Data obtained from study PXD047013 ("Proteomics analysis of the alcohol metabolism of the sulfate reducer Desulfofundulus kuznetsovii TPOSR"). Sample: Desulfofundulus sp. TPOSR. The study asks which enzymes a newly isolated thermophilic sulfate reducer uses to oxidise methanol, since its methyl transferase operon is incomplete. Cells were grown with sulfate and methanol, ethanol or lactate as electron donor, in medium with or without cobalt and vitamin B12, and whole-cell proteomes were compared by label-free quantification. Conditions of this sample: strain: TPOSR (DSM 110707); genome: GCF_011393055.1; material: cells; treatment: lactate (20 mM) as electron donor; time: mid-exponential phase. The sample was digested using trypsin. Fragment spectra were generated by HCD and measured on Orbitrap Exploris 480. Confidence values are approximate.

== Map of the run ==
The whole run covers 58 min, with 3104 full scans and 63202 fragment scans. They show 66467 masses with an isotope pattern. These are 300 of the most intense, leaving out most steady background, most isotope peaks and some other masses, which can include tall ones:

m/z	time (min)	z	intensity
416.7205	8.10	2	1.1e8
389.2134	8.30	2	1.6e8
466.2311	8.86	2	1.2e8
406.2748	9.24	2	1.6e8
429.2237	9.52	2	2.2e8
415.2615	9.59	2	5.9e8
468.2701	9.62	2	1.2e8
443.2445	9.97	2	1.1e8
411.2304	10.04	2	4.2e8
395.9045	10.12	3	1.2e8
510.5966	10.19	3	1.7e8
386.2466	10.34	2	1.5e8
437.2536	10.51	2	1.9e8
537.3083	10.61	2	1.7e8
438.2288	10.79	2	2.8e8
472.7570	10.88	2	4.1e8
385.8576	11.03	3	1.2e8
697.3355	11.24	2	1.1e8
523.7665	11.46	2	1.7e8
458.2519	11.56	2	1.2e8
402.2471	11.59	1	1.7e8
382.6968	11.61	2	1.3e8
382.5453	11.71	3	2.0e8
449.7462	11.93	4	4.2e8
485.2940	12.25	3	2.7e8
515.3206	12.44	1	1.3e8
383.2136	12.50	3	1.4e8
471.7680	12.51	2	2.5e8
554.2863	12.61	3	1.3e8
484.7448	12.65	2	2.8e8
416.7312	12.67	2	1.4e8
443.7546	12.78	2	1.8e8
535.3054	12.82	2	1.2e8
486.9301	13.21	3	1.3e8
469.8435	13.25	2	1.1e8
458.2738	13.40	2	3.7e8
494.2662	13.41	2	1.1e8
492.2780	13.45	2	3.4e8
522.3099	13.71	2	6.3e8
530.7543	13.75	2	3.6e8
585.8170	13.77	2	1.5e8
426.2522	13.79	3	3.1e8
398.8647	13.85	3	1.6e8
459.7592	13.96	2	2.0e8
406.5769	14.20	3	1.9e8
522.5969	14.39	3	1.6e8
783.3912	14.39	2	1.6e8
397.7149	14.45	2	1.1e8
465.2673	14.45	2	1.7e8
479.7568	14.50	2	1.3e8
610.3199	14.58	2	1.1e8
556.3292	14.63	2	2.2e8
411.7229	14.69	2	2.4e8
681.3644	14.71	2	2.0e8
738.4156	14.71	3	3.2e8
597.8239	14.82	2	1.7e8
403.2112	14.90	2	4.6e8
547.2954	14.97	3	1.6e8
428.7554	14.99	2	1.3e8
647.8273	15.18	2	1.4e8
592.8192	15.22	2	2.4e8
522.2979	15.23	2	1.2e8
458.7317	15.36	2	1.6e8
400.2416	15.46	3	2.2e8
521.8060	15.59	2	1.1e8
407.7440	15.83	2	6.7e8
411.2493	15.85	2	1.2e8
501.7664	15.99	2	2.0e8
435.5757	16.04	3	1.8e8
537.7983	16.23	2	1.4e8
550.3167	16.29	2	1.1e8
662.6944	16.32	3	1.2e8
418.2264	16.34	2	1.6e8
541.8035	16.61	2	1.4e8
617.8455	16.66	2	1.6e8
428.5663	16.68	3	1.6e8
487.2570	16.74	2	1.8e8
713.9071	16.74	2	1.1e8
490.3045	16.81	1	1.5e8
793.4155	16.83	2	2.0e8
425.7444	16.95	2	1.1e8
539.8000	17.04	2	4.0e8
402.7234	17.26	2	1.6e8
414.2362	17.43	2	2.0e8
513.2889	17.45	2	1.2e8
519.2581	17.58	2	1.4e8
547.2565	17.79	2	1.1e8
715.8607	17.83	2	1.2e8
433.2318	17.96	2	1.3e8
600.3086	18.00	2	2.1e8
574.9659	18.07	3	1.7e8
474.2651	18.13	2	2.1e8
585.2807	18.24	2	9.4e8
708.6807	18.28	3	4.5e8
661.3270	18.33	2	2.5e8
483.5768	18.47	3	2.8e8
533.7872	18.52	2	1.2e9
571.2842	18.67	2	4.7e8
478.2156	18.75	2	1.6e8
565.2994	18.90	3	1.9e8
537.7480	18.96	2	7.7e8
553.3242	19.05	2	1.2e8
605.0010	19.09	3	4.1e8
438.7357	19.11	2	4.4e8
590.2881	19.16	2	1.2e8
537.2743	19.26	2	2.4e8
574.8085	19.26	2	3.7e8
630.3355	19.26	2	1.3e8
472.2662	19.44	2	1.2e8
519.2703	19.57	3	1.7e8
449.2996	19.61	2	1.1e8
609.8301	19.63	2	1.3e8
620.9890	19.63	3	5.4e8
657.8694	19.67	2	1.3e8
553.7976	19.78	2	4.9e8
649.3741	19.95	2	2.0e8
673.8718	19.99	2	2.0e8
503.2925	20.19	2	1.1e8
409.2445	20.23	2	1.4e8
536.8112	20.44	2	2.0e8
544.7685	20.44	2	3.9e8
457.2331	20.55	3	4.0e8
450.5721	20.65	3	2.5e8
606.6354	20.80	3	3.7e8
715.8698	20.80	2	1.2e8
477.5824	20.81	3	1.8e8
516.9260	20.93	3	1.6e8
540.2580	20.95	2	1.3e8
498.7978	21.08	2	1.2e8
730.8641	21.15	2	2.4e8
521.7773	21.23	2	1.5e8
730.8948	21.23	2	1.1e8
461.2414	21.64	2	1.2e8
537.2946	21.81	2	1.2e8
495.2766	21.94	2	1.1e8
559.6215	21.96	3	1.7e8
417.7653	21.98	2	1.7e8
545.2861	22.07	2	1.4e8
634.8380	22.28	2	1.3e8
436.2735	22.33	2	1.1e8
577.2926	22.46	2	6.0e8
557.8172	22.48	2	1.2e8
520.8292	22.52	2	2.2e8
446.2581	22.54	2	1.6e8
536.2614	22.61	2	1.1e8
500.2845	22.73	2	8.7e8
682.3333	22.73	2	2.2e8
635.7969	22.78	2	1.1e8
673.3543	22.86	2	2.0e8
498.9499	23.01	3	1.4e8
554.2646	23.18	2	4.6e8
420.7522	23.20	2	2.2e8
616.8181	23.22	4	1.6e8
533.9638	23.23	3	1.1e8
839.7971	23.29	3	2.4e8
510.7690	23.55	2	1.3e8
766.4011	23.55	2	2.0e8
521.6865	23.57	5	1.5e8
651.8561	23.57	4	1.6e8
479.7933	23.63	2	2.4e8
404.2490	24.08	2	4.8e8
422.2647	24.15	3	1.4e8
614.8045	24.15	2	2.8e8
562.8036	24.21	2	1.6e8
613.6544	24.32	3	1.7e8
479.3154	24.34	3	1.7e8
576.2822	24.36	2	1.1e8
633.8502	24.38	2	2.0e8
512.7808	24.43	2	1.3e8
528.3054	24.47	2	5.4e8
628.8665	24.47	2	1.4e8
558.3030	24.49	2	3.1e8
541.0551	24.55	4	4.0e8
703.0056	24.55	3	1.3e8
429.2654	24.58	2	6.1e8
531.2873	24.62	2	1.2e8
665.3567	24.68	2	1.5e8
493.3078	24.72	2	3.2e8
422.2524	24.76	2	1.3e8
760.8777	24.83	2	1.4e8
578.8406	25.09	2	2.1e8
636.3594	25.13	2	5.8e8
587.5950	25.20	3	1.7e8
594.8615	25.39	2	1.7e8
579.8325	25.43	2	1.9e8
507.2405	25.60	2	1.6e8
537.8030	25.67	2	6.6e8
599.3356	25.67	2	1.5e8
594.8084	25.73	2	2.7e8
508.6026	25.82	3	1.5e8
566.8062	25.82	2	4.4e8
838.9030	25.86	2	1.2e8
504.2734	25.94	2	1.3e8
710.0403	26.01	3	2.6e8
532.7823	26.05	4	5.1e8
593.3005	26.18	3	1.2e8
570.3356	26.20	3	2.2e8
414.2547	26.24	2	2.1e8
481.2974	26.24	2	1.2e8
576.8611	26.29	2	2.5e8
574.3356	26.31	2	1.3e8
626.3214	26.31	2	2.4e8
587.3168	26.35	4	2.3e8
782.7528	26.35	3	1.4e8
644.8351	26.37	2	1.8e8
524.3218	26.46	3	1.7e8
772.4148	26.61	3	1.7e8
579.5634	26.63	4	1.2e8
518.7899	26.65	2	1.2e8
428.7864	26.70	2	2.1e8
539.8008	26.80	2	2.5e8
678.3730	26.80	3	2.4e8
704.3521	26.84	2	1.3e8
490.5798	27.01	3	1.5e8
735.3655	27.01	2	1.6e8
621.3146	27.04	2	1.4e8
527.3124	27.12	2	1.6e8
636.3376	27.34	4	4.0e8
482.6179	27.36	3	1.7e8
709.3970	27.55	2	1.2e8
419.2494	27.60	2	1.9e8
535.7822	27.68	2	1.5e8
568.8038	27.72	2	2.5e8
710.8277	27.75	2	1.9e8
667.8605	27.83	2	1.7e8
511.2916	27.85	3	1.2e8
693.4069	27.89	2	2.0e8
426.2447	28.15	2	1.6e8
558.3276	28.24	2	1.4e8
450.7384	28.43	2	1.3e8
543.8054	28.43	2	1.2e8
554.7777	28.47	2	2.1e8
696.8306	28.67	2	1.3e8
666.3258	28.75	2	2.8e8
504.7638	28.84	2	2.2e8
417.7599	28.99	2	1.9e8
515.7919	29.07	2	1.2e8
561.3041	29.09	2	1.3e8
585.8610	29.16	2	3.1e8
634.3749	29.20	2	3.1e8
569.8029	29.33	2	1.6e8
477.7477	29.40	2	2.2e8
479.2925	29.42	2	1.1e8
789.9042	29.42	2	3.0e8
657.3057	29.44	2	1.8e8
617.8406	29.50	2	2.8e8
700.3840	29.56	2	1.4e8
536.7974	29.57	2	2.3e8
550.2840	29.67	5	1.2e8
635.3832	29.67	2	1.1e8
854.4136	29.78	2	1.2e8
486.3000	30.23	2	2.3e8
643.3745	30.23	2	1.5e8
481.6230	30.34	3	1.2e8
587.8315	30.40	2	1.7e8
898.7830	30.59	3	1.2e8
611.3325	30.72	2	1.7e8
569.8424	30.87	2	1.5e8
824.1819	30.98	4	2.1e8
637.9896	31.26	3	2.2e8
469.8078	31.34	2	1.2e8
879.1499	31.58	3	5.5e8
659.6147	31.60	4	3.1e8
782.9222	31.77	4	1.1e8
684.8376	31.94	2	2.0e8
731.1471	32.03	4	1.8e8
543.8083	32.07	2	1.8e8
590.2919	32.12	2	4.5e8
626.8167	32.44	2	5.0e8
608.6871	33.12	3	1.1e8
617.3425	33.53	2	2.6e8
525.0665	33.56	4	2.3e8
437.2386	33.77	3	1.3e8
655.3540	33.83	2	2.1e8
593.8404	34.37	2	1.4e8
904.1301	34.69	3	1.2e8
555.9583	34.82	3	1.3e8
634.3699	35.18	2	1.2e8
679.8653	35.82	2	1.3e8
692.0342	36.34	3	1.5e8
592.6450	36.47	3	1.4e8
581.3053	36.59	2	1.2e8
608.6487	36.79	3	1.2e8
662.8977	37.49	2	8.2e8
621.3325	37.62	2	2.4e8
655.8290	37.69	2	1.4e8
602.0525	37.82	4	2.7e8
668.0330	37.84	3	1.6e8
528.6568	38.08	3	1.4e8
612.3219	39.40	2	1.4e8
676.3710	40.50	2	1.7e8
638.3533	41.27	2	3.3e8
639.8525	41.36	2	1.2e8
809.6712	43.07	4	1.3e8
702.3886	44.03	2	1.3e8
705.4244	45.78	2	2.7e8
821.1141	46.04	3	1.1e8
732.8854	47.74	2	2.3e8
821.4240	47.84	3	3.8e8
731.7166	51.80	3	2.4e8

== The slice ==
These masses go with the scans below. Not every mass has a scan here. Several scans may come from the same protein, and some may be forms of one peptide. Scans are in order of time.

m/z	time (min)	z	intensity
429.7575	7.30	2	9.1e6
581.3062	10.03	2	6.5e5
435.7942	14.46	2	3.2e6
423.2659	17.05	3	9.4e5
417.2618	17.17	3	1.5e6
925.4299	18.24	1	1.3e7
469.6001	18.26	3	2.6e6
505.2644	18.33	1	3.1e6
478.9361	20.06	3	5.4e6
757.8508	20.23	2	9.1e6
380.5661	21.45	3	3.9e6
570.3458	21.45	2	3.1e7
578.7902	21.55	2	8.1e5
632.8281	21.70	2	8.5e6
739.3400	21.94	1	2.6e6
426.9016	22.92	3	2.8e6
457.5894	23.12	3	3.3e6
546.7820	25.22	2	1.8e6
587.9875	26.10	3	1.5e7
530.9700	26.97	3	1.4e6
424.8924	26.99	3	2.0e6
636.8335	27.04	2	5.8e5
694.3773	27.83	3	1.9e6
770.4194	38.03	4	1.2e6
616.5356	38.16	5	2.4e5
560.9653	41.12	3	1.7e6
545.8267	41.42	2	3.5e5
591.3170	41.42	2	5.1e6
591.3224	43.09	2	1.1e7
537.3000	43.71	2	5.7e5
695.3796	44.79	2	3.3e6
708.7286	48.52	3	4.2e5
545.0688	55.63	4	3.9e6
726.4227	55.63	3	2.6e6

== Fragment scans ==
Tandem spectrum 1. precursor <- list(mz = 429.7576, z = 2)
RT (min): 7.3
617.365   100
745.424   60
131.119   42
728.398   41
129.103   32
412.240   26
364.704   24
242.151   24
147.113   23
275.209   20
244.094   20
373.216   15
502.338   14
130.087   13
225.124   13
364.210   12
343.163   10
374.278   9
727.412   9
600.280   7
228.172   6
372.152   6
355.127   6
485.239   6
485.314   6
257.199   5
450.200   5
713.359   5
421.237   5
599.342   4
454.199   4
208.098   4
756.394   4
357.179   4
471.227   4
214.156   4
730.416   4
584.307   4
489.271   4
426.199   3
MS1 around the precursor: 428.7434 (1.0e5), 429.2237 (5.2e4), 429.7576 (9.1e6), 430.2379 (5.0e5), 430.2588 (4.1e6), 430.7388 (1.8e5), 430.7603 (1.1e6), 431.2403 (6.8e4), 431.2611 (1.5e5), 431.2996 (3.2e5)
Sequences that fit: {"LQDQVKK": 0.99}
Source protein: ATP-dependent Clp protease ATP-binding subunit ClpX (clpX, A0A1M6IYF7, Desulfofundulus thermosubterraneus)
Annotated peaks: 129.10 (y(1)-H2O), 130.09 (y(1)-NH3), 147.11 (y(1)), 214.16 (a(2)), 225.12 (b(2)-NH3), 228.17 (internal VK), 242.15 (b(2)), 244.09 (internal QD), 257.20 (y(2)-H2O), 275.21 (y(2)), 343.16 (internal DQV), 357.18 (b(3)), 364.21 (y(6)-H2O²⁺), 364.70 (y(6)-NH3²⁺), 372.15 (internal QDQ), 373.22 (y(6)²⁺), 374.28 (y(3)), 485.24 (b(4)), 485.31 (y(4)-NH3), 502.34 (y(4)), 584.31 (b(5)), 617.37 (y(5)), 727.41 (y(6)-H2O), 728.40 (y(6)-NH3), 745.42 (y(6))

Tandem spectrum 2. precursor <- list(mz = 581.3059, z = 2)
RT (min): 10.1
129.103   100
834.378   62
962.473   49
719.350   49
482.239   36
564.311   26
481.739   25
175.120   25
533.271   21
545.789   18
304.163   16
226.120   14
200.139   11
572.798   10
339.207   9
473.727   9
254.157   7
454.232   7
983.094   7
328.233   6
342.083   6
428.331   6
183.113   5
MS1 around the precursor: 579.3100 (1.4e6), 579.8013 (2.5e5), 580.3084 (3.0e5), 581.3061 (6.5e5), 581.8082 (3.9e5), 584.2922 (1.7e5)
Sequences that fit: {"AKKDWATADR": 0.99}
Source protein: Cysteine--tRNA ligase (cysS, A0A1M6G3N2, Desulfofundulus thermosubterraneus)
Annotated peaks: 175.12 (y(1)), 183.11 (b(2)-NH3), 200.14 (b(2)), 328.23 (b(3)), 481.74 (y(8)²⁺), 533.27 (y(5)), 545.79 (y(9)²⁺), 572.80 (parent-NH3²⁺), 719.35 (y(6)), 834.38 (y(7)), 962.47 (y(8))

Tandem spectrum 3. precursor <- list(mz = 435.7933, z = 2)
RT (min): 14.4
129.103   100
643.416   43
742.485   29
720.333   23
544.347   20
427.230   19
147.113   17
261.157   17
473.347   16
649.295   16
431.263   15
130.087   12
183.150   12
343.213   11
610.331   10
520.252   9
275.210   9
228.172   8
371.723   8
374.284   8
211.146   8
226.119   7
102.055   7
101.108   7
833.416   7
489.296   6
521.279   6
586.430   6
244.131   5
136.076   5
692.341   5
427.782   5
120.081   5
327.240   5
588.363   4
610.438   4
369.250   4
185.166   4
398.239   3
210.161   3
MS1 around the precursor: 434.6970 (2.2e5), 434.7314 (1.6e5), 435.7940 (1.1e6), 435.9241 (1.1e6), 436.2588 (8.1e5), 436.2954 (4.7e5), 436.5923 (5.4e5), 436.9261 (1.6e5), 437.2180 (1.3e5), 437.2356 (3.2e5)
Sequences that fit: {"KVVIGINK": 0.99}
Source protein: methylmalonyl-CoA mutase (SAMN02745219_00420, A0A1M6BJS7, Desulfofundulus thermosubterraneus)
Annotated peaks: 101.11 (a(1)), 129.10 (y(1)-H2O), 130.09 (y(1)-NH3), 147.11 (y(1)), 210.16 (b(2)-H2O), 211.15 (b(2)-NH3), 228.17 (b(2)), 244.13 (y(2)-NH3), 261.16 (y(2)), 327.24 (b(3)), 369.25 (internal VVIG), 398.24 (internal IGIN), 431.26 (y(4)), 544.35 (y(5)), 643.42 (y(6)), 742.49 (y(7))
Apparently also in the isolation window: FRSEEALVVKK, 3+, precursor 435.92. Ions: 275.21 (y(2)), 473.35 (y(4)), 520.25 (b(4)), 586.43 (y(5)), 649.30 (b(5)), 720.33 (b(6)), 833.42 (b(7))

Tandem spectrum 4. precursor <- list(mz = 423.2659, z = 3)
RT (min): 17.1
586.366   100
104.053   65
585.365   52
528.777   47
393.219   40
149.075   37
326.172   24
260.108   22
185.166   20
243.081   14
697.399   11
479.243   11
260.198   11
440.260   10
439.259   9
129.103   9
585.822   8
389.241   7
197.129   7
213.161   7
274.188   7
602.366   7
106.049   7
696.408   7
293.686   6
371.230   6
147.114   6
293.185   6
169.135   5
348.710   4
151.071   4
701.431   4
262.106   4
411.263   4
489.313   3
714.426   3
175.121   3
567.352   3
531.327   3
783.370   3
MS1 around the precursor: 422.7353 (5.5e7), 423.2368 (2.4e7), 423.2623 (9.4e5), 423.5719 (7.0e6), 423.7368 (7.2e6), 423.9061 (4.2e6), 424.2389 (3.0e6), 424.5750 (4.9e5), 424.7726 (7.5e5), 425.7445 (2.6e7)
Sequences that fit: {"EKPLVVALDRK": 0.90}
Source protein: ATP-dependent Clp protease ATP-binding subunit ClpX (clpX, A0A1M6IYF7, Desulfofundulus thermosubterraneus)
Annotated peaks: 129.10 (y(1)-H2O), 147.11 (y(1)), 531.33 (y(4)), 567.35 (b(5)), 602.37 (y(5)), 701.43 (y(6))

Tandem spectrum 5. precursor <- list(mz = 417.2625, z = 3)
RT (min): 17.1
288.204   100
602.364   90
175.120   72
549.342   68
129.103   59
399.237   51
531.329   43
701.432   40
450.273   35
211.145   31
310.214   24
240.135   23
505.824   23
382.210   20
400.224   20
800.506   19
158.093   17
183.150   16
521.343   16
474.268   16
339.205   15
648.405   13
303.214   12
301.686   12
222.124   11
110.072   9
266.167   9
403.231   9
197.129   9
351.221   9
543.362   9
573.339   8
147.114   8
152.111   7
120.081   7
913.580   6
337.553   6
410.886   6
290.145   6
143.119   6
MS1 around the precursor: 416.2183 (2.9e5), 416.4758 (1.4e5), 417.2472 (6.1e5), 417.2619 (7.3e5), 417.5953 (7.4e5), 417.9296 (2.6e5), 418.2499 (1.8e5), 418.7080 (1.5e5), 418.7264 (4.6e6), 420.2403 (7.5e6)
Relative to scan 4, this peptide measures about 18.01 Da lighter. Recurring here: that scan's y(1), y(4), y(5) and y(6). Shifted by that mass: scan 4's b(5) to 549.34.
Sequences that fit: {"[-18.0106]-EKPLVVALDRK": 0.70}
Source protein: ATP-dependent Clp protease ATP-binding subunit ClpX (clpX, A0A1M6IYF7, Desulfofundulus thermosubterraneus), if the peptide is right
Annotated peaks: 129.10 (y(1)-H2O), 147.11 (y(1)), 152.11 (y(2)²⁺), 183.15 (internal PL-CO), 211.15 (internal PL), 222.12 (b(2)-H2O), 240.14 (b(2)), 266.17 (y(4)²⁺), 301.69 (y(5)²⁺), 303.21 (y(2)), 310.21 (internal PLV), 337.55 (y(9)³⁺), 351.22 (y(6)²⁺), 450.27 (b(4)), 505.82 (y(9)²⁺), 521.34 (a(5)), 531.33 (y(4)), 549.34 (b(5)), 602.36 (y(5)), 648.41 (b(6)), 701.43 (y(6)), 800.51 (y(7)), 913.58 (y(8))

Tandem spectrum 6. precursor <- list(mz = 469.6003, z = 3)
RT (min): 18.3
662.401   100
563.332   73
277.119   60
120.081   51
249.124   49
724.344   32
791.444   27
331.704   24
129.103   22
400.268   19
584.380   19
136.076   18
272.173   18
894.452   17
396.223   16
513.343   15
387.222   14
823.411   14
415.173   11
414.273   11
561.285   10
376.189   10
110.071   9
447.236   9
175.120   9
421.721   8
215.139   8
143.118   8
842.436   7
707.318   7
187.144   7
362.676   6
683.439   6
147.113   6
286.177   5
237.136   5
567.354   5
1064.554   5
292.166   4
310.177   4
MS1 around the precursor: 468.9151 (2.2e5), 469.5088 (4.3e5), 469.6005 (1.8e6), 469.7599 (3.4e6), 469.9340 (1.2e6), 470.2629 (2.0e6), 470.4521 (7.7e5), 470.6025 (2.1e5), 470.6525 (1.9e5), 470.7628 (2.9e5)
Sequences that fit: {"KTLAVAVYNHYK": 0.99}
Source protein: ATP-dependent Clp protease ATP-binding subunit ClpX (clpX, A0A1M6IYF7, Desulfofundulus thermosubterraneus)
Annotated peaks: 110.07 (H immonium), 129.10 (y(1)-H2O), 136.08 (Y immonium), 147.11 (y(1)), 286.18 (internal TLA), 292.17 (y(2)-H2O), 310.18 (y(2)), 362.68 (y(5)²⁺), 414.27 (b(4)), 415.17 (internal YNH), 447.24 (y(3)), 513.34 (b(5)), 561.29 (y(4)), 567.35 (b(6)-NH3), 584.38 (b(6)), 707.32 (y(5)-NH3), 724.34 (y(5)), 823.41 (y(6)), 894.45 (y(7)), 1064.55 (y(9))

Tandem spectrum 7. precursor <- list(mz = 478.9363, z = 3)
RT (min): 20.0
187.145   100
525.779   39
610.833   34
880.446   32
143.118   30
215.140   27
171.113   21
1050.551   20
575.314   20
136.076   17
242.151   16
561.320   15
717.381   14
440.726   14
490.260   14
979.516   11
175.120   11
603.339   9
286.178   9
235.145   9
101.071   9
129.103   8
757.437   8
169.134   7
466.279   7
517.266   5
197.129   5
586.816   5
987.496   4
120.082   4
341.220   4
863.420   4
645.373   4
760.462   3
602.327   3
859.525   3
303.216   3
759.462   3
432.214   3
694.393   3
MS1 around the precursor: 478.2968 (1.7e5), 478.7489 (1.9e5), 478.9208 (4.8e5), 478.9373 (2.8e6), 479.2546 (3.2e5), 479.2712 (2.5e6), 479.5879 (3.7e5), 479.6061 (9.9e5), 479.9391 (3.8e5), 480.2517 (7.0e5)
Sequences that fit: {"TLAVAVYNHYKR": 0.99}
Source protein: ATP-dependent Clp protease ATP-binding subunit ClpX (clpX, A0A1M6IYF7, Desulfofundulus thermosubterraneus)
Annotated peaks: 136.08 (Y immonium), 143.12 (internal AV-CO), 171.11 (internal AV), 175.12 (y(1)), 187.15 (a(2)), 197.13 (b(2)-H2O), 215.14 (b(2)), 242.15 (internal AVA), 286.18 (b(3)), 303.22 (y(2)), 341.22 (internal AVAV), 432.21 (y(6)-NH3²⁺), 440.73 (y(6)²⁺), 466.28 (y(3)), 490.26 (y(7)²⁺), 517.27 (y(8)-NH3²⁺), 525.78 (y(8)²⁺), 575.31 (y(9)²⁺), 603.34 (y(4)), 610.83 (y(10)²⁺), 717.38 (y(5)), 863.42 (y(6)-NH3), 880.45 (y(6)), 979.52 (y(7)), 1050.55 (y(8))

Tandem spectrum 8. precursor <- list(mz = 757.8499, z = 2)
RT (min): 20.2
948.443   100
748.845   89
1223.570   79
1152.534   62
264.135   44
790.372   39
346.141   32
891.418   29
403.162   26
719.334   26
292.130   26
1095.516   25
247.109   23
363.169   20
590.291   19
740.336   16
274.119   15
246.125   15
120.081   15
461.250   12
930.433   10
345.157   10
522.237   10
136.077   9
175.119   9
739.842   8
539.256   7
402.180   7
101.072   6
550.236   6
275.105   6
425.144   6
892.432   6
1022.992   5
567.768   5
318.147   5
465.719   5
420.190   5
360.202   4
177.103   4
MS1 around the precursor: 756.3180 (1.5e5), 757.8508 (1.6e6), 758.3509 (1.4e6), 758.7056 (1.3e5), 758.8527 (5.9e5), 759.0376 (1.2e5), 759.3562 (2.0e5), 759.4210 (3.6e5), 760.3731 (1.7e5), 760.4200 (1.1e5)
Sequences that fit: {"QYAGFGTAEETNAR": 0.99}
Source protein: methylmalonyl-CoA mutase (SAMN02745219_00420, A0A1M6BJS7, Desulfofundulus thermosubterraneus)
Annotated peaks: 101.07 (a(1)), 120.08 (F immonium), 136.08 (Y immonium), 175.12 (y(1)), 264.14 (a(2)), 274.12 (b(2)-H2O), 275.11 (b(2)-NH3), 292.13 (b(2)), 345.16 (b(3)-H2O), 346.14 (b(3)-NH3), 360.20 (y(3)), 363.17 (b(3)), 402.18 (b(4)-H2O), 403.16 (b(4)-NH3), 420.19 (b(4)), 461.25 (y(4)), 465.72 (y(9)-H2O²⁺), 539.26 (y(10)-H2O²⁺), 550.24 (b(5)-NH3), 567.77 (y(11)-H2O²⁺), 590.29 (y(5)), 719.33 (y(6)), 748.85 (parent-H2O²⁺), 790.37 (y(7)), 891.42 (y(8)), 930.43 (y(9)-H2O), 948.44 (y(9)), 1095.52 (y(10)), 1152.53 (y(11)), 1223.57 (y(12))

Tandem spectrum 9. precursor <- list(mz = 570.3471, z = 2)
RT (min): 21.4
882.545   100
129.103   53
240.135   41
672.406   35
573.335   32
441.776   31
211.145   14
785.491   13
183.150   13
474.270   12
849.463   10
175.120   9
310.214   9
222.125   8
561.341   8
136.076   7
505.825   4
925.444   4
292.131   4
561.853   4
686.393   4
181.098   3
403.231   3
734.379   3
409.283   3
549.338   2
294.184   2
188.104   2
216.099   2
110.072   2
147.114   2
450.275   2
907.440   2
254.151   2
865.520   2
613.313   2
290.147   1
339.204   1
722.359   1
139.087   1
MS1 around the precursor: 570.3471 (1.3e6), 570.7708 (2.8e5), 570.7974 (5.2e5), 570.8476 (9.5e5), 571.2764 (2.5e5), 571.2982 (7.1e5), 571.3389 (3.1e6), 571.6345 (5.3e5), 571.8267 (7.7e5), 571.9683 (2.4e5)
Against scan 4, the neutral mass is about 128.10 Da lighter. Shifted by that mass: that scan's y(4) to 403.23 (y(3) here), y(5) to 474.27 (y(4) here), y(6) to 573.34 (y(5) here).
Sequences that fit: {"EKPLVVALDR": 0.99}
Source protein: ATP-dependent Clp protease ATP-binding subunit ClpX (clpX, A0A1M6IYF7, Desulfofundulus thermosubterraneus)
Annotated peaks: 175.12 (y(1)), 183.15 (internal PL-CO), 211.15 (internal PL), 240.14 (b(2)-H2O), 290.15 (y(2)), 310.21 (internal PLV), 403.23 (y(3)), 409.28 (internal PLVV), 441.78 (y(8)²⁺), 450.28 (b(4)-H2O), 474.27 (y(4)), 505.83 (y(9)²⁺), 549.34 (b(5)-H2O), 561.34 (parent-H2O²⁺), 573.34 (y(5)), 672.41 (y(6)), 785.49 (y(7)), 865.52 (y(8)-NH3), 882.55 (y(8))

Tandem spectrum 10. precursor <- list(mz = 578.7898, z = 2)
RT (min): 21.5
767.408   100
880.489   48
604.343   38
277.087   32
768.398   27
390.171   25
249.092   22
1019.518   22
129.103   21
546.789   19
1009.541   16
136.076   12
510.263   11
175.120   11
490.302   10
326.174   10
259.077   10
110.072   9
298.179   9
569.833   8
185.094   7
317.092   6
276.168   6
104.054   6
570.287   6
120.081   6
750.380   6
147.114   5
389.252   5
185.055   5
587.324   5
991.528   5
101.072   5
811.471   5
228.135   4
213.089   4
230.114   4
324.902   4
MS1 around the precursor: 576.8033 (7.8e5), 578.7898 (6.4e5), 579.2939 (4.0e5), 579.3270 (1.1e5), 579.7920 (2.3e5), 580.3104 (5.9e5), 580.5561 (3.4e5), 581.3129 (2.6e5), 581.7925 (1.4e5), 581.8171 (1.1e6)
Sequences that fit: {"M[+15.9949]EIYNTLTR": 0.99}
Source protein: Cysteine--tRNA ligase (cysS, A0A1M6G3N2, Desulfofundulus thermosubterraneus)
Annotated peaks: 104.05 (M immonium), 136.08 (Y immonium), 175.12 (y(1)), 213.09 (b(2)-CH4SO), 249.09 (a(2)), 259.08 (b(2)-H2O), 276.17 (y(2)), 277.09 (b(2)), 326.17 (b(3)-CH4SO), 389.25 (y(3)), 390.17 (b(3)), 490.30 (y(4)), 546.79 (parent-CH4SO²⁺), 587.32 (y(5)-NH3), 604.34 (y(5)), 750.38 (y(6)-NH3), 767.41 (y(6)), 880.49 (y(7)), 991.53 (y(8)-H2O), 1009.54 (y(8))

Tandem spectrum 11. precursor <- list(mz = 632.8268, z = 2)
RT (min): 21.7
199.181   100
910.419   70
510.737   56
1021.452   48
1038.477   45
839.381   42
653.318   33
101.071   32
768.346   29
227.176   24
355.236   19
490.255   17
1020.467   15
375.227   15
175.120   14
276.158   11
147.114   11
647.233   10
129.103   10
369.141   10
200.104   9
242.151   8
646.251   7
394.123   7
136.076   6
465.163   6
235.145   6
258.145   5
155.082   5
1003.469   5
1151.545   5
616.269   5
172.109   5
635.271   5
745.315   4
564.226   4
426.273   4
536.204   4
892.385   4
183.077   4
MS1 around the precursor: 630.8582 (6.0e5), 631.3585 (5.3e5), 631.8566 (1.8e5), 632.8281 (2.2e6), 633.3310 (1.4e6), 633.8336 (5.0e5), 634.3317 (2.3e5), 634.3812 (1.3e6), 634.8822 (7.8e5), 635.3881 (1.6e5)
Sequences that fit: {"LIQAADYDVEK": 0.99}
Source protein: ATP-dependent Clp protease ATP-binding subunit ClpX (clpX, A0A1M6IYF7, Desulfofundulus thermosubterraneus)
Annotated peaks: 101.07 (Q immonium), 129.10 (y(1)-H2O), 136.08 (Y immonium), 147.11 (y(1)), 172.11 (internal QA-CO), 199.18 (a(2)), 200.10 (internal QA), 227.18 (b(2)), 242.15 (internal IQ), 258.15 (y(2)-H2O), 276.16 (y(2)), 355.24 (b(3)), 375.23 (y(3)), 394.12 (internal DYD), 426.27 (b(4)), 465.16 (internal ADYD), 490.26 (y(4)), 510.74 (y(9)-H2O²⁺), 653.32 (y(5)), 768.35 (y(6)), 839.38 (y(7)), 910.42 (y(8)), 1020.47 (y(9)-H2O), 1021.45 (y(9)-NH3), 1038.48 (y(9))

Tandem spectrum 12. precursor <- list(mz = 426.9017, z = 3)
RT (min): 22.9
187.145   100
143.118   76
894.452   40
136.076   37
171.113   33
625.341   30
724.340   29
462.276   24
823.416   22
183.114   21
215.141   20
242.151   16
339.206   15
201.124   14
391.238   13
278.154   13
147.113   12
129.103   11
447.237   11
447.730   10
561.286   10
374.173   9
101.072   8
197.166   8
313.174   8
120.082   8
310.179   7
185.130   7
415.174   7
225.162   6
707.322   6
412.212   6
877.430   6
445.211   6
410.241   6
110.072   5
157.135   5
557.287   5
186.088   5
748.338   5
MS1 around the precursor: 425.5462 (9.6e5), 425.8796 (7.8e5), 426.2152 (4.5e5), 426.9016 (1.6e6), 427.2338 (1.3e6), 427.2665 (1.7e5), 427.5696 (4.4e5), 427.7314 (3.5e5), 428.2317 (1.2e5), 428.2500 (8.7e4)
Relative to scan 6, the neutral mass is about 128.10 Da lighter. The peaks in common include that scan's y(1), y(2), y(3), y(4), y(5), y(6) and y(7).
Sequences that fit: {"TLAVAVYNHYK": 0.99}
Source protein: ATP-dependent Clp protease ATP-binding subunit ClpX (clpX, A0A1M6IYF7, Desulfofundulus thermosubterraneus)
Annotated peaks: 110.07 (H immonium), 129.10 (y(1)-H2O), 136.08 (Y immonium), 143.12 (internal AV-CO), 147.11 (y(1)), 157.14 (internal LA-CO), 171.11 (internal AV), 185.13 (internal LA), 187.15 (a(2)), 215.14 (b(2)), 242.15 (internal AVA), 310.18 (y(2)), 412.21 (y(6)²⁺), 415.17 (internal YNH), 447.24 (y(3)), 447.73 (y(7)²⁺), 561.29 (y(4)), 707.32 (y(5)-NH3), 724.34 (y(5)), 823.42 (y(6)), 877.43 (y(7)-NH3), 894.45 (y(7))

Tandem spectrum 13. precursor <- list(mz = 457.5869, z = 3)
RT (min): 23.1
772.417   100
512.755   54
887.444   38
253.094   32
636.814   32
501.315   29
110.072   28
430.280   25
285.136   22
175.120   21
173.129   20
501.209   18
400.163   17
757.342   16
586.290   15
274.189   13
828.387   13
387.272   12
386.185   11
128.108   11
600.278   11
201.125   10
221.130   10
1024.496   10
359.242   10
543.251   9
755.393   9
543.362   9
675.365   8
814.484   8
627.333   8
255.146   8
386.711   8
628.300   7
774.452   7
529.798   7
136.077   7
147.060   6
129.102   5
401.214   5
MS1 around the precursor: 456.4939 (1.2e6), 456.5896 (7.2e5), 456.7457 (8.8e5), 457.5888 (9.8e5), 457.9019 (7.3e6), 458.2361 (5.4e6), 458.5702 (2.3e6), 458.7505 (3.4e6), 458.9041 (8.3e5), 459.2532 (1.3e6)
Sequences that fit: {"AREEGVDALALAR": 0.90}
Source protein: Cysteine--tRNA ligase (cysS, A0A1M6G3N2, Desulfofundulus thermosubterraneus)
Annotated peaks: 175.12 (y(1)), 359.24 (y(3)), 430.28 (y(4)), 543.25 (b(5)), 543.36 (y(5)), 757.34 (b(7)), 828.39 (b(8))

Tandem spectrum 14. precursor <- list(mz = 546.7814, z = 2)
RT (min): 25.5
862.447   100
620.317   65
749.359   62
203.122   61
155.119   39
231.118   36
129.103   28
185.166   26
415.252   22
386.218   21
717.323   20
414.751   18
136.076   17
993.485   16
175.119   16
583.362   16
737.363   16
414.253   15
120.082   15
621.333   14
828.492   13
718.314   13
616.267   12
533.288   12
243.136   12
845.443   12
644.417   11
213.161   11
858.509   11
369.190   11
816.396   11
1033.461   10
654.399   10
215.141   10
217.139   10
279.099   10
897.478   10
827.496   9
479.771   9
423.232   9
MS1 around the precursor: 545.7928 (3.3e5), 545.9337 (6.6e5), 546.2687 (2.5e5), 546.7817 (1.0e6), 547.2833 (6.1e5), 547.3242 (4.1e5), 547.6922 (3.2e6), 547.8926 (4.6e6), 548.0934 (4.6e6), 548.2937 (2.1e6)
Sequences that fit: {"VMLESFPNR": 0.99}
Source protein: Phosphoribosylglycinamide formyltransferase (purN, A0A1M6IVC9, Desulfofundulus thermosubterraneus)
Annotated peaks: 120.08 (F immonium), 175.12 (y(1)), 203.12 (a(2)), 215.14 (internal LE-CO), 231.12 (b(2)), 243.14 (internal LE), 369.19 (y(3)-NH3), 386.22 (y(3)), 533.29 (y(4)), 620.32 (y(5)), 749.36 (y(6)), 862.45 (y(7)), 993.49 (y(8))

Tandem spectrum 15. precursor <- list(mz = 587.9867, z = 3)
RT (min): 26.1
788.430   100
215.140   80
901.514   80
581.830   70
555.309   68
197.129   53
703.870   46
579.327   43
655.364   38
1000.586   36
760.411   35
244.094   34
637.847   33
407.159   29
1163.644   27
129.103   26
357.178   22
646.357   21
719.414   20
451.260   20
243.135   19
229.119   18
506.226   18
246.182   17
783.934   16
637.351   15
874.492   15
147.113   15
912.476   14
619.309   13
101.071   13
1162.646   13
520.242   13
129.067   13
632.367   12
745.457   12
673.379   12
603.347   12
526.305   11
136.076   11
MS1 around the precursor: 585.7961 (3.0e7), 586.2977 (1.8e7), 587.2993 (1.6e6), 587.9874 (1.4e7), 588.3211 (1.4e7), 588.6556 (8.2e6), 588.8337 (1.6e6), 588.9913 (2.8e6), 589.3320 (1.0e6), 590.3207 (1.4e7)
Sequences that fit: {"EILDQYVIGQEQAKK": 0.99}
Source protein: ATP-dependent Clp protease ATP-binding subunit ClpX (clpX, A0A1M6IYF7, Desulfofundulus thermosubterraneus)
Annotated peaks: 101.07 (Q immonium), 129.10 (y(1)-H2O), 136.08 (Y immonium), 147.11 (y(1)), 215.14 (a(2)), 229.12 (internal LD), 243.14 (b(2)), 244.09 (internal DQ), 357.18 (internal LDQ), 407.16 (internal DQY), 451.26 (y(8)²⁺), 506.23 (internal DQYV), 520.24 (internal LDQY), 603.35 (y(5)), 637.35 (y(11)-H2O²⁺), 637.85 (y(11)-NH3²⁺), 646.36 (y(11)²⁺), 703.87 (y(12)²⁺), 760.41 (y(13)²⁺), 788.43 (y(7)), 901.51 (y(8)), 1000.59 (y(9)), 1163.64 (y(10))

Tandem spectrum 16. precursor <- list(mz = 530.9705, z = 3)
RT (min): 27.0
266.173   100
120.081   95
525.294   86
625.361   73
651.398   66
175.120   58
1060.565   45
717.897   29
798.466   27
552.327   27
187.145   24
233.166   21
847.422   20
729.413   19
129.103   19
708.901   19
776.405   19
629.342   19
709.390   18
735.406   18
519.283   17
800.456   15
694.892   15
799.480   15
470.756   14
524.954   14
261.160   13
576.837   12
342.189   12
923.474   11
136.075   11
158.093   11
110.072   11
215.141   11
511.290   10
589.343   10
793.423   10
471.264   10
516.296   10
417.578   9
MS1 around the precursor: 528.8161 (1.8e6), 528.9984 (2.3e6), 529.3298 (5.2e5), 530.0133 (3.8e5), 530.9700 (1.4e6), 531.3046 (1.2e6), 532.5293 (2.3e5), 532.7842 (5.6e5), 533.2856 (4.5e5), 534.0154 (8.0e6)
Sequences that fit: {"NARPLVFFDTVRR": 0.99}
Source protein: Cysteine--tRNA ligase (cysS, A0A1M6G3N2, Desulfofundulus thermosubterraneus)
Annotated peaks: 120.08 (F immonium), 158.09 (a(2)), 175.12 (y(1)), 266.17 (y(4)²⁺), 342.19 (b(3)), 470.76 (y(7)²⁺), 511.29 (y(8)-H2O²⁺), 525.29 (parent-NH3³⁺), 552.33 (b(5)), 576.84 (y(9)²⁺), 625.36 (y(10)²⁺), 629.34 (y(5)-NH3), 651.40 (b(6)), 694.89 (y(11)-NH3²⁺), 708.90 (b(12)²⁺), 776.41 (y(6)-NH3), 798.47 (b(7)), 923.47 (y(7)-NH3), 1060.57 (b(9))

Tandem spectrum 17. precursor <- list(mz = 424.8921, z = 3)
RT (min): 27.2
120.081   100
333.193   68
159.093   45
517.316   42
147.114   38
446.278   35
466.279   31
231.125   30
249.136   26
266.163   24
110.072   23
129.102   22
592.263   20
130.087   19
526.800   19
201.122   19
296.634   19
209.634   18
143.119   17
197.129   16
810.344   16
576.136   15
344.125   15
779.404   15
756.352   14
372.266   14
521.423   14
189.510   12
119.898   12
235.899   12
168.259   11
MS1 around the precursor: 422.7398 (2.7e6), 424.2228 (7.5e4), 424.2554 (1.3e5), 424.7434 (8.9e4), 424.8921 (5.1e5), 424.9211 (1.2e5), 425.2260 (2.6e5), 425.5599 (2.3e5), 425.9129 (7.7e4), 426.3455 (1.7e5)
Sequences that fit: {"KHPMDFALWK": 0.99}
Source protein: Cysteine--tRNA ligase (cysS, A0A1M6G3N2, Desulfofundulus thermosubterraneus)
Annotated peaks: 110.07 (H immonium), 120.08 (F immonium), 129.10 (y(1)-H2O), 130.09 (y(1)-NH3), 147.11 (y(1)), 159.09 (W immonium), 249.14 (b(2)-NH3), 266.16 (b(2)), 296.63 (b(5)-NH3²⁺), 333.19 (y(2)), 446.28 (y(3)), 517.32 (y(4)), 592.26 (b(5)-NH3), 756.35 (b(6)), 779.40 (y(6))

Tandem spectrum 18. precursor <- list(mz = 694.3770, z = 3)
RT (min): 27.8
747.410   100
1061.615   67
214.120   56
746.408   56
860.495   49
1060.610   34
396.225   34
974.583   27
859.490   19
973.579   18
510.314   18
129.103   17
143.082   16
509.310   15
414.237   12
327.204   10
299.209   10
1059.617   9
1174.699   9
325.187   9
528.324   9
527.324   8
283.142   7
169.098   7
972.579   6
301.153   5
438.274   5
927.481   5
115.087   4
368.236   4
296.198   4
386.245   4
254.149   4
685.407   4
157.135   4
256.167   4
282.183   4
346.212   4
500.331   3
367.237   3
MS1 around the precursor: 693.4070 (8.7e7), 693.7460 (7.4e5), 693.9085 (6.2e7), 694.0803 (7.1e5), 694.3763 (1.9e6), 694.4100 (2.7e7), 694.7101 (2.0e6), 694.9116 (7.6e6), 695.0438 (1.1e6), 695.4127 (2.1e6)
Sequences that fit: {"VKYVQNFTDIDDKIINR": 0.35, "VKYIQNFTDVDDKIINR": 0.25}
More than one peptide fits the precursor and some of the fragments.
Source protein: Cysteine--tRNA ligase (cysS, A0A1M6G3N2, Desulfofundulus thermosubterraneus), if the peptide is right
Annotated peaks, taking the likeliest candidate: 927.48 (y(15)²⁺)
Apparently also in the isolation window: AAALSIIPTTTGAAK, 2+, precursor 693.41. Ions: 143.08 (b(2)), 214.12 (b(3)), 327.20 (b(4)), 414.24 (b(5)), 746.41 (y(8)), 859.49 (y(9)), 972.58 (y(10))

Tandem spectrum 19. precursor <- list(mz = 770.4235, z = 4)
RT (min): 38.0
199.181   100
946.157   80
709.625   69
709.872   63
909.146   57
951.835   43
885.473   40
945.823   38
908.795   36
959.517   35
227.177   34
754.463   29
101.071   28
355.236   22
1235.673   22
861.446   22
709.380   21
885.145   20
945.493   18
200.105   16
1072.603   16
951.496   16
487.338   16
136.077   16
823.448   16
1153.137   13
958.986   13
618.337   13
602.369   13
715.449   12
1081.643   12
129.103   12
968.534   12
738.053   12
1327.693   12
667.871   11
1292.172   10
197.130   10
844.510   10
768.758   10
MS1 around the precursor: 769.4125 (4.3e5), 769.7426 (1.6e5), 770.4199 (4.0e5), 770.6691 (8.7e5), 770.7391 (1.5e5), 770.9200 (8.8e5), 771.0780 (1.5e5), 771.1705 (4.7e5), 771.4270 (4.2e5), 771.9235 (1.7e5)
Sequences that fit: {"LIQAADYDVEKAEKGIVYIDEIDKIAR": 0.90}
Source protein: ATP-dependent Clp protease ATP-binding subunit ClpX (clpX, A0A1M6IYF7, Desulfofundulus thermosubterraneus)
Annotated peaks: 101.07 (Q immonium), 136.08 (Y immonium), 199.18 (a(2)), 227.18 (b(2)), 355.24 (b(3)), 487.34 (y(4)), 602.37 (y(5)), 618.34 (y(10)²⁺), 667.87 (y(11)²⁺), 715.45 (y(6)), 768.76 (y(20)³⁺), 861.45 (y(22)³⁺), 951.50 (y(25)³⁺), 951.84 (y(25)³⁺+i), 959.52 (y(8)), 1072.60 (y(9)), 1235.67 (y(10))

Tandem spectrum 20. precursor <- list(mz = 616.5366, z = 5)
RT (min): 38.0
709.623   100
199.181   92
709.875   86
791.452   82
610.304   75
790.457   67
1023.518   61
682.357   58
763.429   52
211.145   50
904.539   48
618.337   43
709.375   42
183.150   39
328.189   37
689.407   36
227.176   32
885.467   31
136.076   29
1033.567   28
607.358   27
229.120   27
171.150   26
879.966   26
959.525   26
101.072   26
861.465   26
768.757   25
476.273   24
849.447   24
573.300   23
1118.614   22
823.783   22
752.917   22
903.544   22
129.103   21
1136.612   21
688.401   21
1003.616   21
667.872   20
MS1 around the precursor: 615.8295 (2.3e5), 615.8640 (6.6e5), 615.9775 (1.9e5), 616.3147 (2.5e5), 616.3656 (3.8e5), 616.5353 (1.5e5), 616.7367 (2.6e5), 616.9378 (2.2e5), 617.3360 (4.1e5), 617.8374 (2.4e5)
Same neutral mass as scan 19, in a different charge state and at about the same time. Shared peaks include that scan's b(2), y(8), y(10)²⁺, y(11)²⁺ and y(20)³⁺.
Sequences that fit: {"LIQAADYDVEKAEKGIVYIDEIDKIAR": 0.90}
Source protein: ATP-dependent Clp protease ATP-binding subunit ClpX (clpX, A0A1M6IYF7, Desulfofundulus thermosubterraneus)
Annotated peaks: 101.07 (Q immonium), 136.08 (Y immonium), 199.18 (a(2)), 227.18 (b(2)), 618.34 (y(10)²⁺), 667.87 (y(11)²⁺), 752.92 (y(13)²⁺), 768.76 (y(20)³⁺), 959.53 (y(8))

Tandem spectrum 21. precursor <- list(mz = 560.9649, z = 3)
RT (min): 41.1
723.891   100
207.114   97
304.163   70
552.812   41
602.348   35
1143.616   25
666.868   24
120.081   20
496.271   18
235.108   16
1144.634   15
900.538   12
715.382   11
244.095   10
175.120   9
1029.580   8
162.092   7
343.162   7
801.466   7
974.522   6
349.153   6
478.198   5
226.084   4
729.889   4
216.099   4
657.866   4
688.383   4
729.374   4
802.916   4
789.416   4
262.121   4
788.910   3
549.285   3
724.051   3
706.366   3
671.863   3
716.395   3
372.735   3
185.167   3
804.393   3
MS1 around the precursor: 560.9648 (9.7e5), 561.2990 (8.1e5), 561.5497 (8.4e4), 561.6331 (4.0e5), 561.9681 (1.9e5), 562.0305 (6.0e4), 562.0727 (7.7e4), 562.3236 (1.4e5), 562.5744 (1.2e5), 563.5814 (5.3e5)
Sequences that fit: {"SFNEVLGLFRVDER": 0.99}
Source protein: Cysteine--tRNA ligase (cysS, A0A1M6G3N2, Desulfofundulus thermosubterraneus)
Annotated peaks: 120.08 (F immonium), 175.12 (y(1)), 207.11 (a(2)), 216.10 (internal NE-CO), 226.08 (internal NE-H2O), 235.11 (b(2)), 244.10 (internal NE), 262.12 (internal FN), 304.16 (y(2)), 343.16 (internal NEV), 349.15 (b(3)), 478.20 (b(4)), 496.27 (y(8)²⁺), 552.81 (y(9)²⁺), 602.35 (y(10)²⁺), 657.87 (y(11)-H2O²⁺), 666.87 (y(11)²⁺), 715.38 (y(12)-NH3²⁺), 723.89 (y(12)²⁺), 788.91 (y(13)-NH3²⁺), 789.42 (y(13)-NH3²⁺+i)

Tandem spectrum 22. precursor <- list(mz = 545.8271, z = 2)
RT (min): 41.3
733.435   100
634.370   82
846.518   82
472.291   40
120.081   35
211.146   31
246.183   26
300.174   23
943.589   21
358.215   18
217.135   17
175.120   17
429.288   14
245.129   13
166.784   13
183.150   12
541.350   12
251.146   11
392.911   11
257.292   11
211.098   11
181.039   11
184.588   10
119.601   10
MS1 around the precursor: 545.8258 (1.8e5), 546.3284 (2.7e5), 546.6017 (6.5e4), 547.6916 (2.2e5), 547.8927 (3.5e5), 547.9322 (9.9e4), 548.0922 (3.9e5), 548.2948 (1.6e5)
Sequences that fit: {"FPLVAQIFR": 0.99}
Source protein: ABC transporter ATP-binding protein (SAMN02745219_03426, A0A1M6MGD6, Desulfofundulus thermosubterraneus)
Annotated peaks: 120.08 (F immonium), 175.12 (y(1)), 183.15 (internal PL-CO), 211.15 (internal PL), 217.14 (a(2)), 245.13 (b(2)), 358.22 (b(3)), 472.29 (y(8)²⁺), 634.37 (y(5)), 733.44 (y(6)), 846.52 (y(7)), 943.59 (y(8))

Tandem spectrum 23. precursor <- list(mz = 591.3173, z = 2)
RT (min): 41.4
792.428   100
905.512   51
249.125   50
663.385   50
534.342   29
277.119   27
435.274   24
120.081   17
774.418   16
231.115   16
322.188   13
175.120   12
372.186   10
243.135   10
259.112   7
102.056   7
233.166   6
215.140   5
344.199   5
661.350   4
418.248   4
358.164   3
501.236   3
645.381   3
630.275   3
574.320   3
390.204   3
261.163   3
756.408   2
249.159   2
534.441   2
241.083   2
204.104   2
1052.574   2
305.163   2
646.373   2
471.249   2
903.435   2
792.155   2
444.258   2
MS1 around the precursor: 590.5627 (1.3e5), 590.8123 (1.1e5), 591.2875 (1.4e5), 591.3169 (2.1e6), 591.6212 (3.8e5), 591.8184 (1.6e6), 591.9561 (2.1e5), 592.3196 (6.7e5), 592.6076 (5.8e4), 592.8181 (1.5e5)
Sequences that fit: {"EFIEEVLFR": 0.99}
Source protein: Riboflavin biosynthesis protein (SAMN02745219_00311, A0A1M6B508, Desulfofundulus thermosubterraneus)
Annotated peaks: 102.06 (a(1)), 120.08 (F immonium), 175.12 (y(1)), 215.14 (internal IE-CO), 233.17 (internal FI-CO), 243.14 (internal IE), 249.13 (a(2)), 261.16 (internal FI), 277.12 (b(2)), 305.16 (y(2)-NH3), 322.19 (y(2)), 358.16 (internal EEV), 390.20 (b(3)), 418.25 (y(3)-NH3), 435.27 (y(3)), 444.26 (y(7)-H2O²⁺), 471.25 (internal IEEV), 501.24 (b(4)-H2O), 534.34 (y(4)), 630.28 (b(5)-H2O), 663.39 (y(5)), 774.42 (y(6)-H2O), 792.43 (y(6)), 905.51 (y(7)), 1052.57 (y(8))

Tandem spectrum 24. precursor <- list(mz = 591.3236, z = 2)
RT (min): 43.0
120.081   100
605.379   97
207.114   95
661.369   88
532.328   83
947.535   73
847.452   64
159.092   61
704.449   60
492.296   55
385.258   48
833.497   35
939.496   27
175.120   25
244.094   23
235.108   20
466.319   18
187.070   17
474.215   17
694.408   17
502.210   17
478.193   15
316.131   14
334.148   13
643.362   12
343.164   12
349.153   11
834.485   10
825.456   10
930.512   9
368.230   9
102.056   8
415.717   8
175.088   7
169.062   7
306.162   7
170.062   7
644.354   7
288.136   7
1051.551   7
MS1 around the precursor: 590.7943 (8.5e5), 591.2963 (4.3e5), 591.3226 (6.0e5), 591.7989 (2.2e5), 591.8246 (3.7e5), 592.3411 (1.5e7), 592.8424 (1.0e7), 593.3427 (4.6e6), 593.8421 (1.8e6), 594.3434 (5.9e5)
Relative to scan 21, the neutral mass is about 499.24 Da lighter. Recurring here: that scan's b(2), b(3), b(4) and y(1).
Sequences that fit: {"SFNEVLGLFR": 0.99}
Source protein: Cysteine--tRNA ligase (cysS, A0A1M6G3N2, Desulfofundulus thermosubterraneus)
Annotated peaks: 102.06 (E immonium), 120.08 (F immonium), 175.12 (y(1)), 207.11 (a(2)), 235.11 (b(2)), 244.09 (internal NE), 343.16 (internal NEV), 349.15 (b(3)), 478.19 (b(4)), 492.30 (y(4)), 605.38 (y(5)), 704.45 (y(6)), 833.50 (y(7)), 930.51 (y(8)-NH3), 947.54 (y(8))

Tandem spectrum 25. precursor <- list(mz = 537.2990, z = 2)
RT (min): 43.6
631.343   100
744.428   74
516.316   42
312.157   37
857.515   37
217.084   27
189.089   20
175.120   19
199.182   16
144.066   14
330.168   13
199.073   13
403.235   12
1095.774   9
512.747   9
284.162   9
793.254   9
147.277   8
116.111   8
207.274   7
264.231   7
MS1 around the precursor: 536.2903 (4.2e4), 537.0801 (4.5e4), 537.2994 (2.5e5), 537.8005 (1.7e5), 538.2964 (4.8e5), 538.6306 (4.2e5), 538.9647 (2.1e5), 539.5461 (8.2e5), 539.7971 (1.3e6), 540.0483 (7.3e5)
Sequences that fit: {"DTLLDILDR": 0.99}
Source protein: ABC transporter ATP-binding protein (SAMN02745219_03426, A0A1M6MGD6, Desulfofundulus thermosubterraneus)
Annotated peaks: 175.12 (y(1)), 189.09 (a(2)), 199.07 (b(2)-H2O), 217.08 (b(2)), 312.16 (b(3)-H2O), 330.17 (b(3)), 403.24 (y(3)), 516.32 (y(4)), 631.34 (y(5)), 744.43 (y(6)), 857.52 (y(7))

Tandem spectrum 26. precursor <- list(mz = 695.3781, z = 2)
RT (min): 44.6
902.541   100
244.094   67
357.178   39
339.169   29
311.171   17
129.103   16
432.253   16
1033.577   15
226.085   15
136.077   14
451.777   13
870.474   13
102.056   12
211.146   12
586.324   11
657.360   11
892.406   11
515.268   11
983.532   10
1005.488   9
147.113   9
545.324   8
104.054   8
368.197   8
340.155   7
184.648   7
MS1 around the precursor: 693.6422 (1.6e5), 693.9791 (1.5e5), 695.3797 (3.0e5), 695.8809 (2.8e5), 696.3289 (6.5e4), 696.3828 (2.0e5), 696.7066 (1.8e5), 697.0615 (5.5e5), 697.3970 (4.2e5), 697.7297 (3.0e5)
Sequences that fit: {"ENLMPLFIDAVK": 0.99}
Source protein: methylmalonyl-CoA mutase (SAMN02745219_00420, A0A1M6BJS7, Desulfofundulus thermosubterraneus)
Annotated peaks: 102.06 (a(1)), 104.05 (M immonium), 129.10 (y(1)-H2O), 147.11 (y(1)), 211.15 (internal PL), 226.09 (b(2)-H2O), 244.09 (b(2)), 339.17 (b(3)-H2O), 340.16 (b(3)-NH3), 357.18 (b(3)), 432.25 (y(4)), 451.78 (y(8)²⁺), 545.32 (y(5)), 586.32 (internal PLFID), 657.36 (internal PLFIDA), 902.54 (y(8)), 1033.58 (y(9))

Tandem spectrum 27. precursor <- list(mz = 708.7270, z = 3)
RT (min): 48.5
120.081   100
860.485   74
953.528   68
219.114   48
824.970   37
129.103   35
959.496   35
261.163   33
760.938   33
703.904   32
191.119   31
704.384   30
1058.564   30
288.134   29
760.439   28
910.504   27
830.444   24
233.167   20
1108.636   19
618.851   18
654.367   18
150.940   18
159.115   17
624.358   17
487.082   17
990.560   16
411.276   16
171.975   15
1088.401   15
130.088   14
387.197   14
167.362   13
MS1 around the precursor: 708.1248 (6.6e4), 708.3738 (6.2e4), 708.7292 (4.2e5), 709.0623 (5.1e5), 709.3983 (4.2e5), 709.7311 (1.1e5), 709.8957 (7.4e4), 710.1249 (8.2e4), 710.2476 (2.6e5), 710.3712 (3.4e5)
Sequences that fit: {"FASVAELVAQIQKDIHQAR": 0.99}
Source protein: Riboflavin biosynthesis protein (SAMN02745219_00311, A0A1M6B508, Desulfofundulus thermosubterraneus)
Annotated peaks: 120.08 (F immonium), 191.12 (a(2)), 219.11 (b(2)), 288.13 (b(3)-H2O), 387.20 (b(4)-H2O), 618.85 (y(10)²⁺), 624.36 (y(5)), 654.37 (y(11)²⁺), 703.90 (y(12)²⁺), 760.44 (y(13)²⁺), 760.94 (y(13)²⁺+i), 824.97 (y(14)²⁺), 860.49 (y(15)²⁺), 953.53 (y(17)²⁺), 1108.64 (y(9))

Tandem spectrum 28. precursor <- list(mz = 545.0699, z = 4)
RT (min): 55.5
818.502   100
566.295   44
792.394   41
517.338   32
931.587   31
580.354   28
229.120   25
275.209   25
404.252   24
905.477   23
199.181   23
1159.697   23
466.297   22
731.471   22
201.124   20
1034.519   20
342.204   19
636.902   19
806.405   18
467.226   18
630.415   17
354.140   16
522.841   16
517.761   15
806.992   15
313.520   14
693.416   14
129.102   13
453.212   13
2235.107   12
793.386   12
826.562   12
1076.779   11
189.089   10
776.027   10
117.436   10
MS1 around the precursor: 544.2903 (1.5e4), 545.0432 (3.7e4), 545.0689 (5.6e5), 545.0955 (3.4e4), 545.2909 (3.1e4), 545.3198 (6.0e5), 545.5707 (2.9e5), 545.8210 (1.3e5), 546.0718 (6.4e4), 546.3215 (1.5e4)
Sequences that fit: {"VSEHLPEIIDLISTLIEKK": 0.99}
Source protein: Cysteine--tRNA ligase (cysS, A0A1M6G3N2, Desulfofundulus thermosubterraneus)
Annotated peaks: 129.10 (y(1)-H2O), 189.09 (internal ST), 201.12 (internal IS), 229.12 (internal ID), 275.21 (y(2)), 342.20 (internal IID), 354.14 (internal SEH), 404.25 (y(3)), 453.21 (b(4)), 466.30 (y(8)²⁺), 467.23 (internal SEHL), 517.34 (y(4)), 522.84 (y(9)²⁺), 566.30 (b(5)), 580.35 (y(10)²⁺), 636.90 (y(11)²⁺), 731.47 (y(6)), 792.39 (b(7)), 818.50 (y(7)), 905.48 (b(8)), 931.59 (y(8)), 1159.70 (y(10))

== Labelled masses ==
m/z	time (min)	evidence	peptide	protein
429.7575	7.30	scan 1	LQDQVKK	clpX
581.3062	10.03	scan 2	AKKDWATADR	cysS
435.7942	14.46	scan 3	KVVIGINK	methylmalonyl-CoA mutase (A0A1M6BJS7)
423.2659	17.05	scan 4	EKPLVVALDRK	clpX
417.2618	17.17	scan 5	[-18.0106]-EKPLVVALDRK (uncertain)	clpX, if the peptide is right
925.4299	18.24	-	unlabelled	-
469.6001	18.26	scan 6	KTLAVAVYNHYK	clpX
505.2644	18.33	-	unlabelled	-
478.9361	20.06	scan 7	TLAVAVYNHYKR	clpX
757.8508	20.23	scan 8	QYAGFGTAEETNAR	methylmalonyl-CoA mutase (A0A1M6BJS7)
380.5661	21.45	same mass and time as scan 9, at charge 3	EKPLVVALDR	clpX
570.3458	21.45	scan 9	EKPLVVALDR	clpX
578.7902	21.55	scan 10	M[+15.9949]EIYNTLTR	cysS
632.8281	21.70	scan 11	LIQAADYDVEK	clpX
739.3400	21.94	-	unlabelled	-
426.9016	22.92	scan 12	TLAVAVYNHYK	clpX
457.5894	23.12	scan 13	AREEGVDALALAR	cysS
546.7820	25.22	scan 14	VMLESFPNR	purN
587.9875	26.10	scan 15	EILDQYVIGQEQAKK	clpX
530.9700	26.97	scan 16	NARPLVFFDTVRR	cysS
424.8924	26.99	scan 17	KHPMDFALWK	cysS
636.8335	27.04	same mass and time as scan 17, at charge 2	KHPMDFALWK	cysS
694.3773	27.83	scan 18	VKYVQNFTDIDDKIINR (only a guess)	cysS, if the peptide is right
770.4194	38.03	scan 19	LIQAADYDVEKAEKGIVYIDEIDKIAR	clpX
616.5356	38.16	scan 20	LIQAADYDVEKAEKGIVYIDEIDKIAR	clpX
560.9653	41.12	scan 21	SFNEVLGLFRVDER	cysS
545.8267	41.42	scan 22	FPLVAQIFR	ABC transporter ATP-binding protein (A0A1M6MGD6)
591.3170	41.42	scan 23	EFIEEVLFR	Riboflavin biosynthesis protein (A0A1M6B508)
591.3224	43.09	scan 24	SFNEVLGLFR	cysS
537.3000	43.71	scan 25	DTLLDILDR	ABC transporter ATP-binding protein (A0A1M6MGD6)
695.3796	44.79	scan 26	ENLMPLFIDAVK	methylmalonyl-CoA mutase (A0A1M6BJS7)
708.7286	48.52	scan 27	FASVAELVAQIQKDIHQAR	Riboflavin biosynthesis protein (A0A1M6B508)
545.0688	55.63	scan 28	VSEHLPEIIDLISTLIEKK	cysS
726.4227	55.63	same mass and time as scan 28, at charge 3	VSEHLPEIIDLISTLIEKK	cysS

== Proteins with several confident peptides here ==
- Scans 1, 4, 6, 7, 9, 11, 12, 15, 19 and 20: 9 peptides of ATP-dependent Clp protease ATP-binding subunit ClpX (clpX, A0A1M6IYF7, Desulfofundulus thermosubterraneus). These scans cover residues 16-22, 66-92, 159-185 and 399-409 of its 416 residues. Scan 5 may belong here too.
- Scans 2, 10, 13, 16, 17, 21, 24 and 28: 8 peptides of Cysteine--tRNA ligase (cysS, A0A1M6G3N2, Desulfofundulus thermosubterraneus). These scans cover residues 1-9, 39-51, 77-89, 113-131, 174-183, 403-416 and 449-458 of its 483 residues. Scan 18 may belong here too.
- Scans 3, 8 and 26: 3 peptides of methylmalonyl-CoA mutase (SAMN02745219_00420, A0A1M6BJS7, Desulfofundulus thermosubterraneus). These scans cover residues 87-100, 460-467 and 520-531 of its 556 residues.
- Scans 22 and 25: 2 peptides of ABC transporter ATP-binding protein (SAMN02745219_03426, A0A1M6MGD6, Desulfofundulus thermosubterraneus). These scans cover residues 175-183 and 238-246 of its 276 residues.
- Scans 23 and 27: 2 peptides of Riboflavin biosynthesis protein (SAMN02745219_00311, A0A1M6B508, Desulfofundulus thermosubterraneus). These scans cover residues 105-113 and 287-305 of its 318 residues.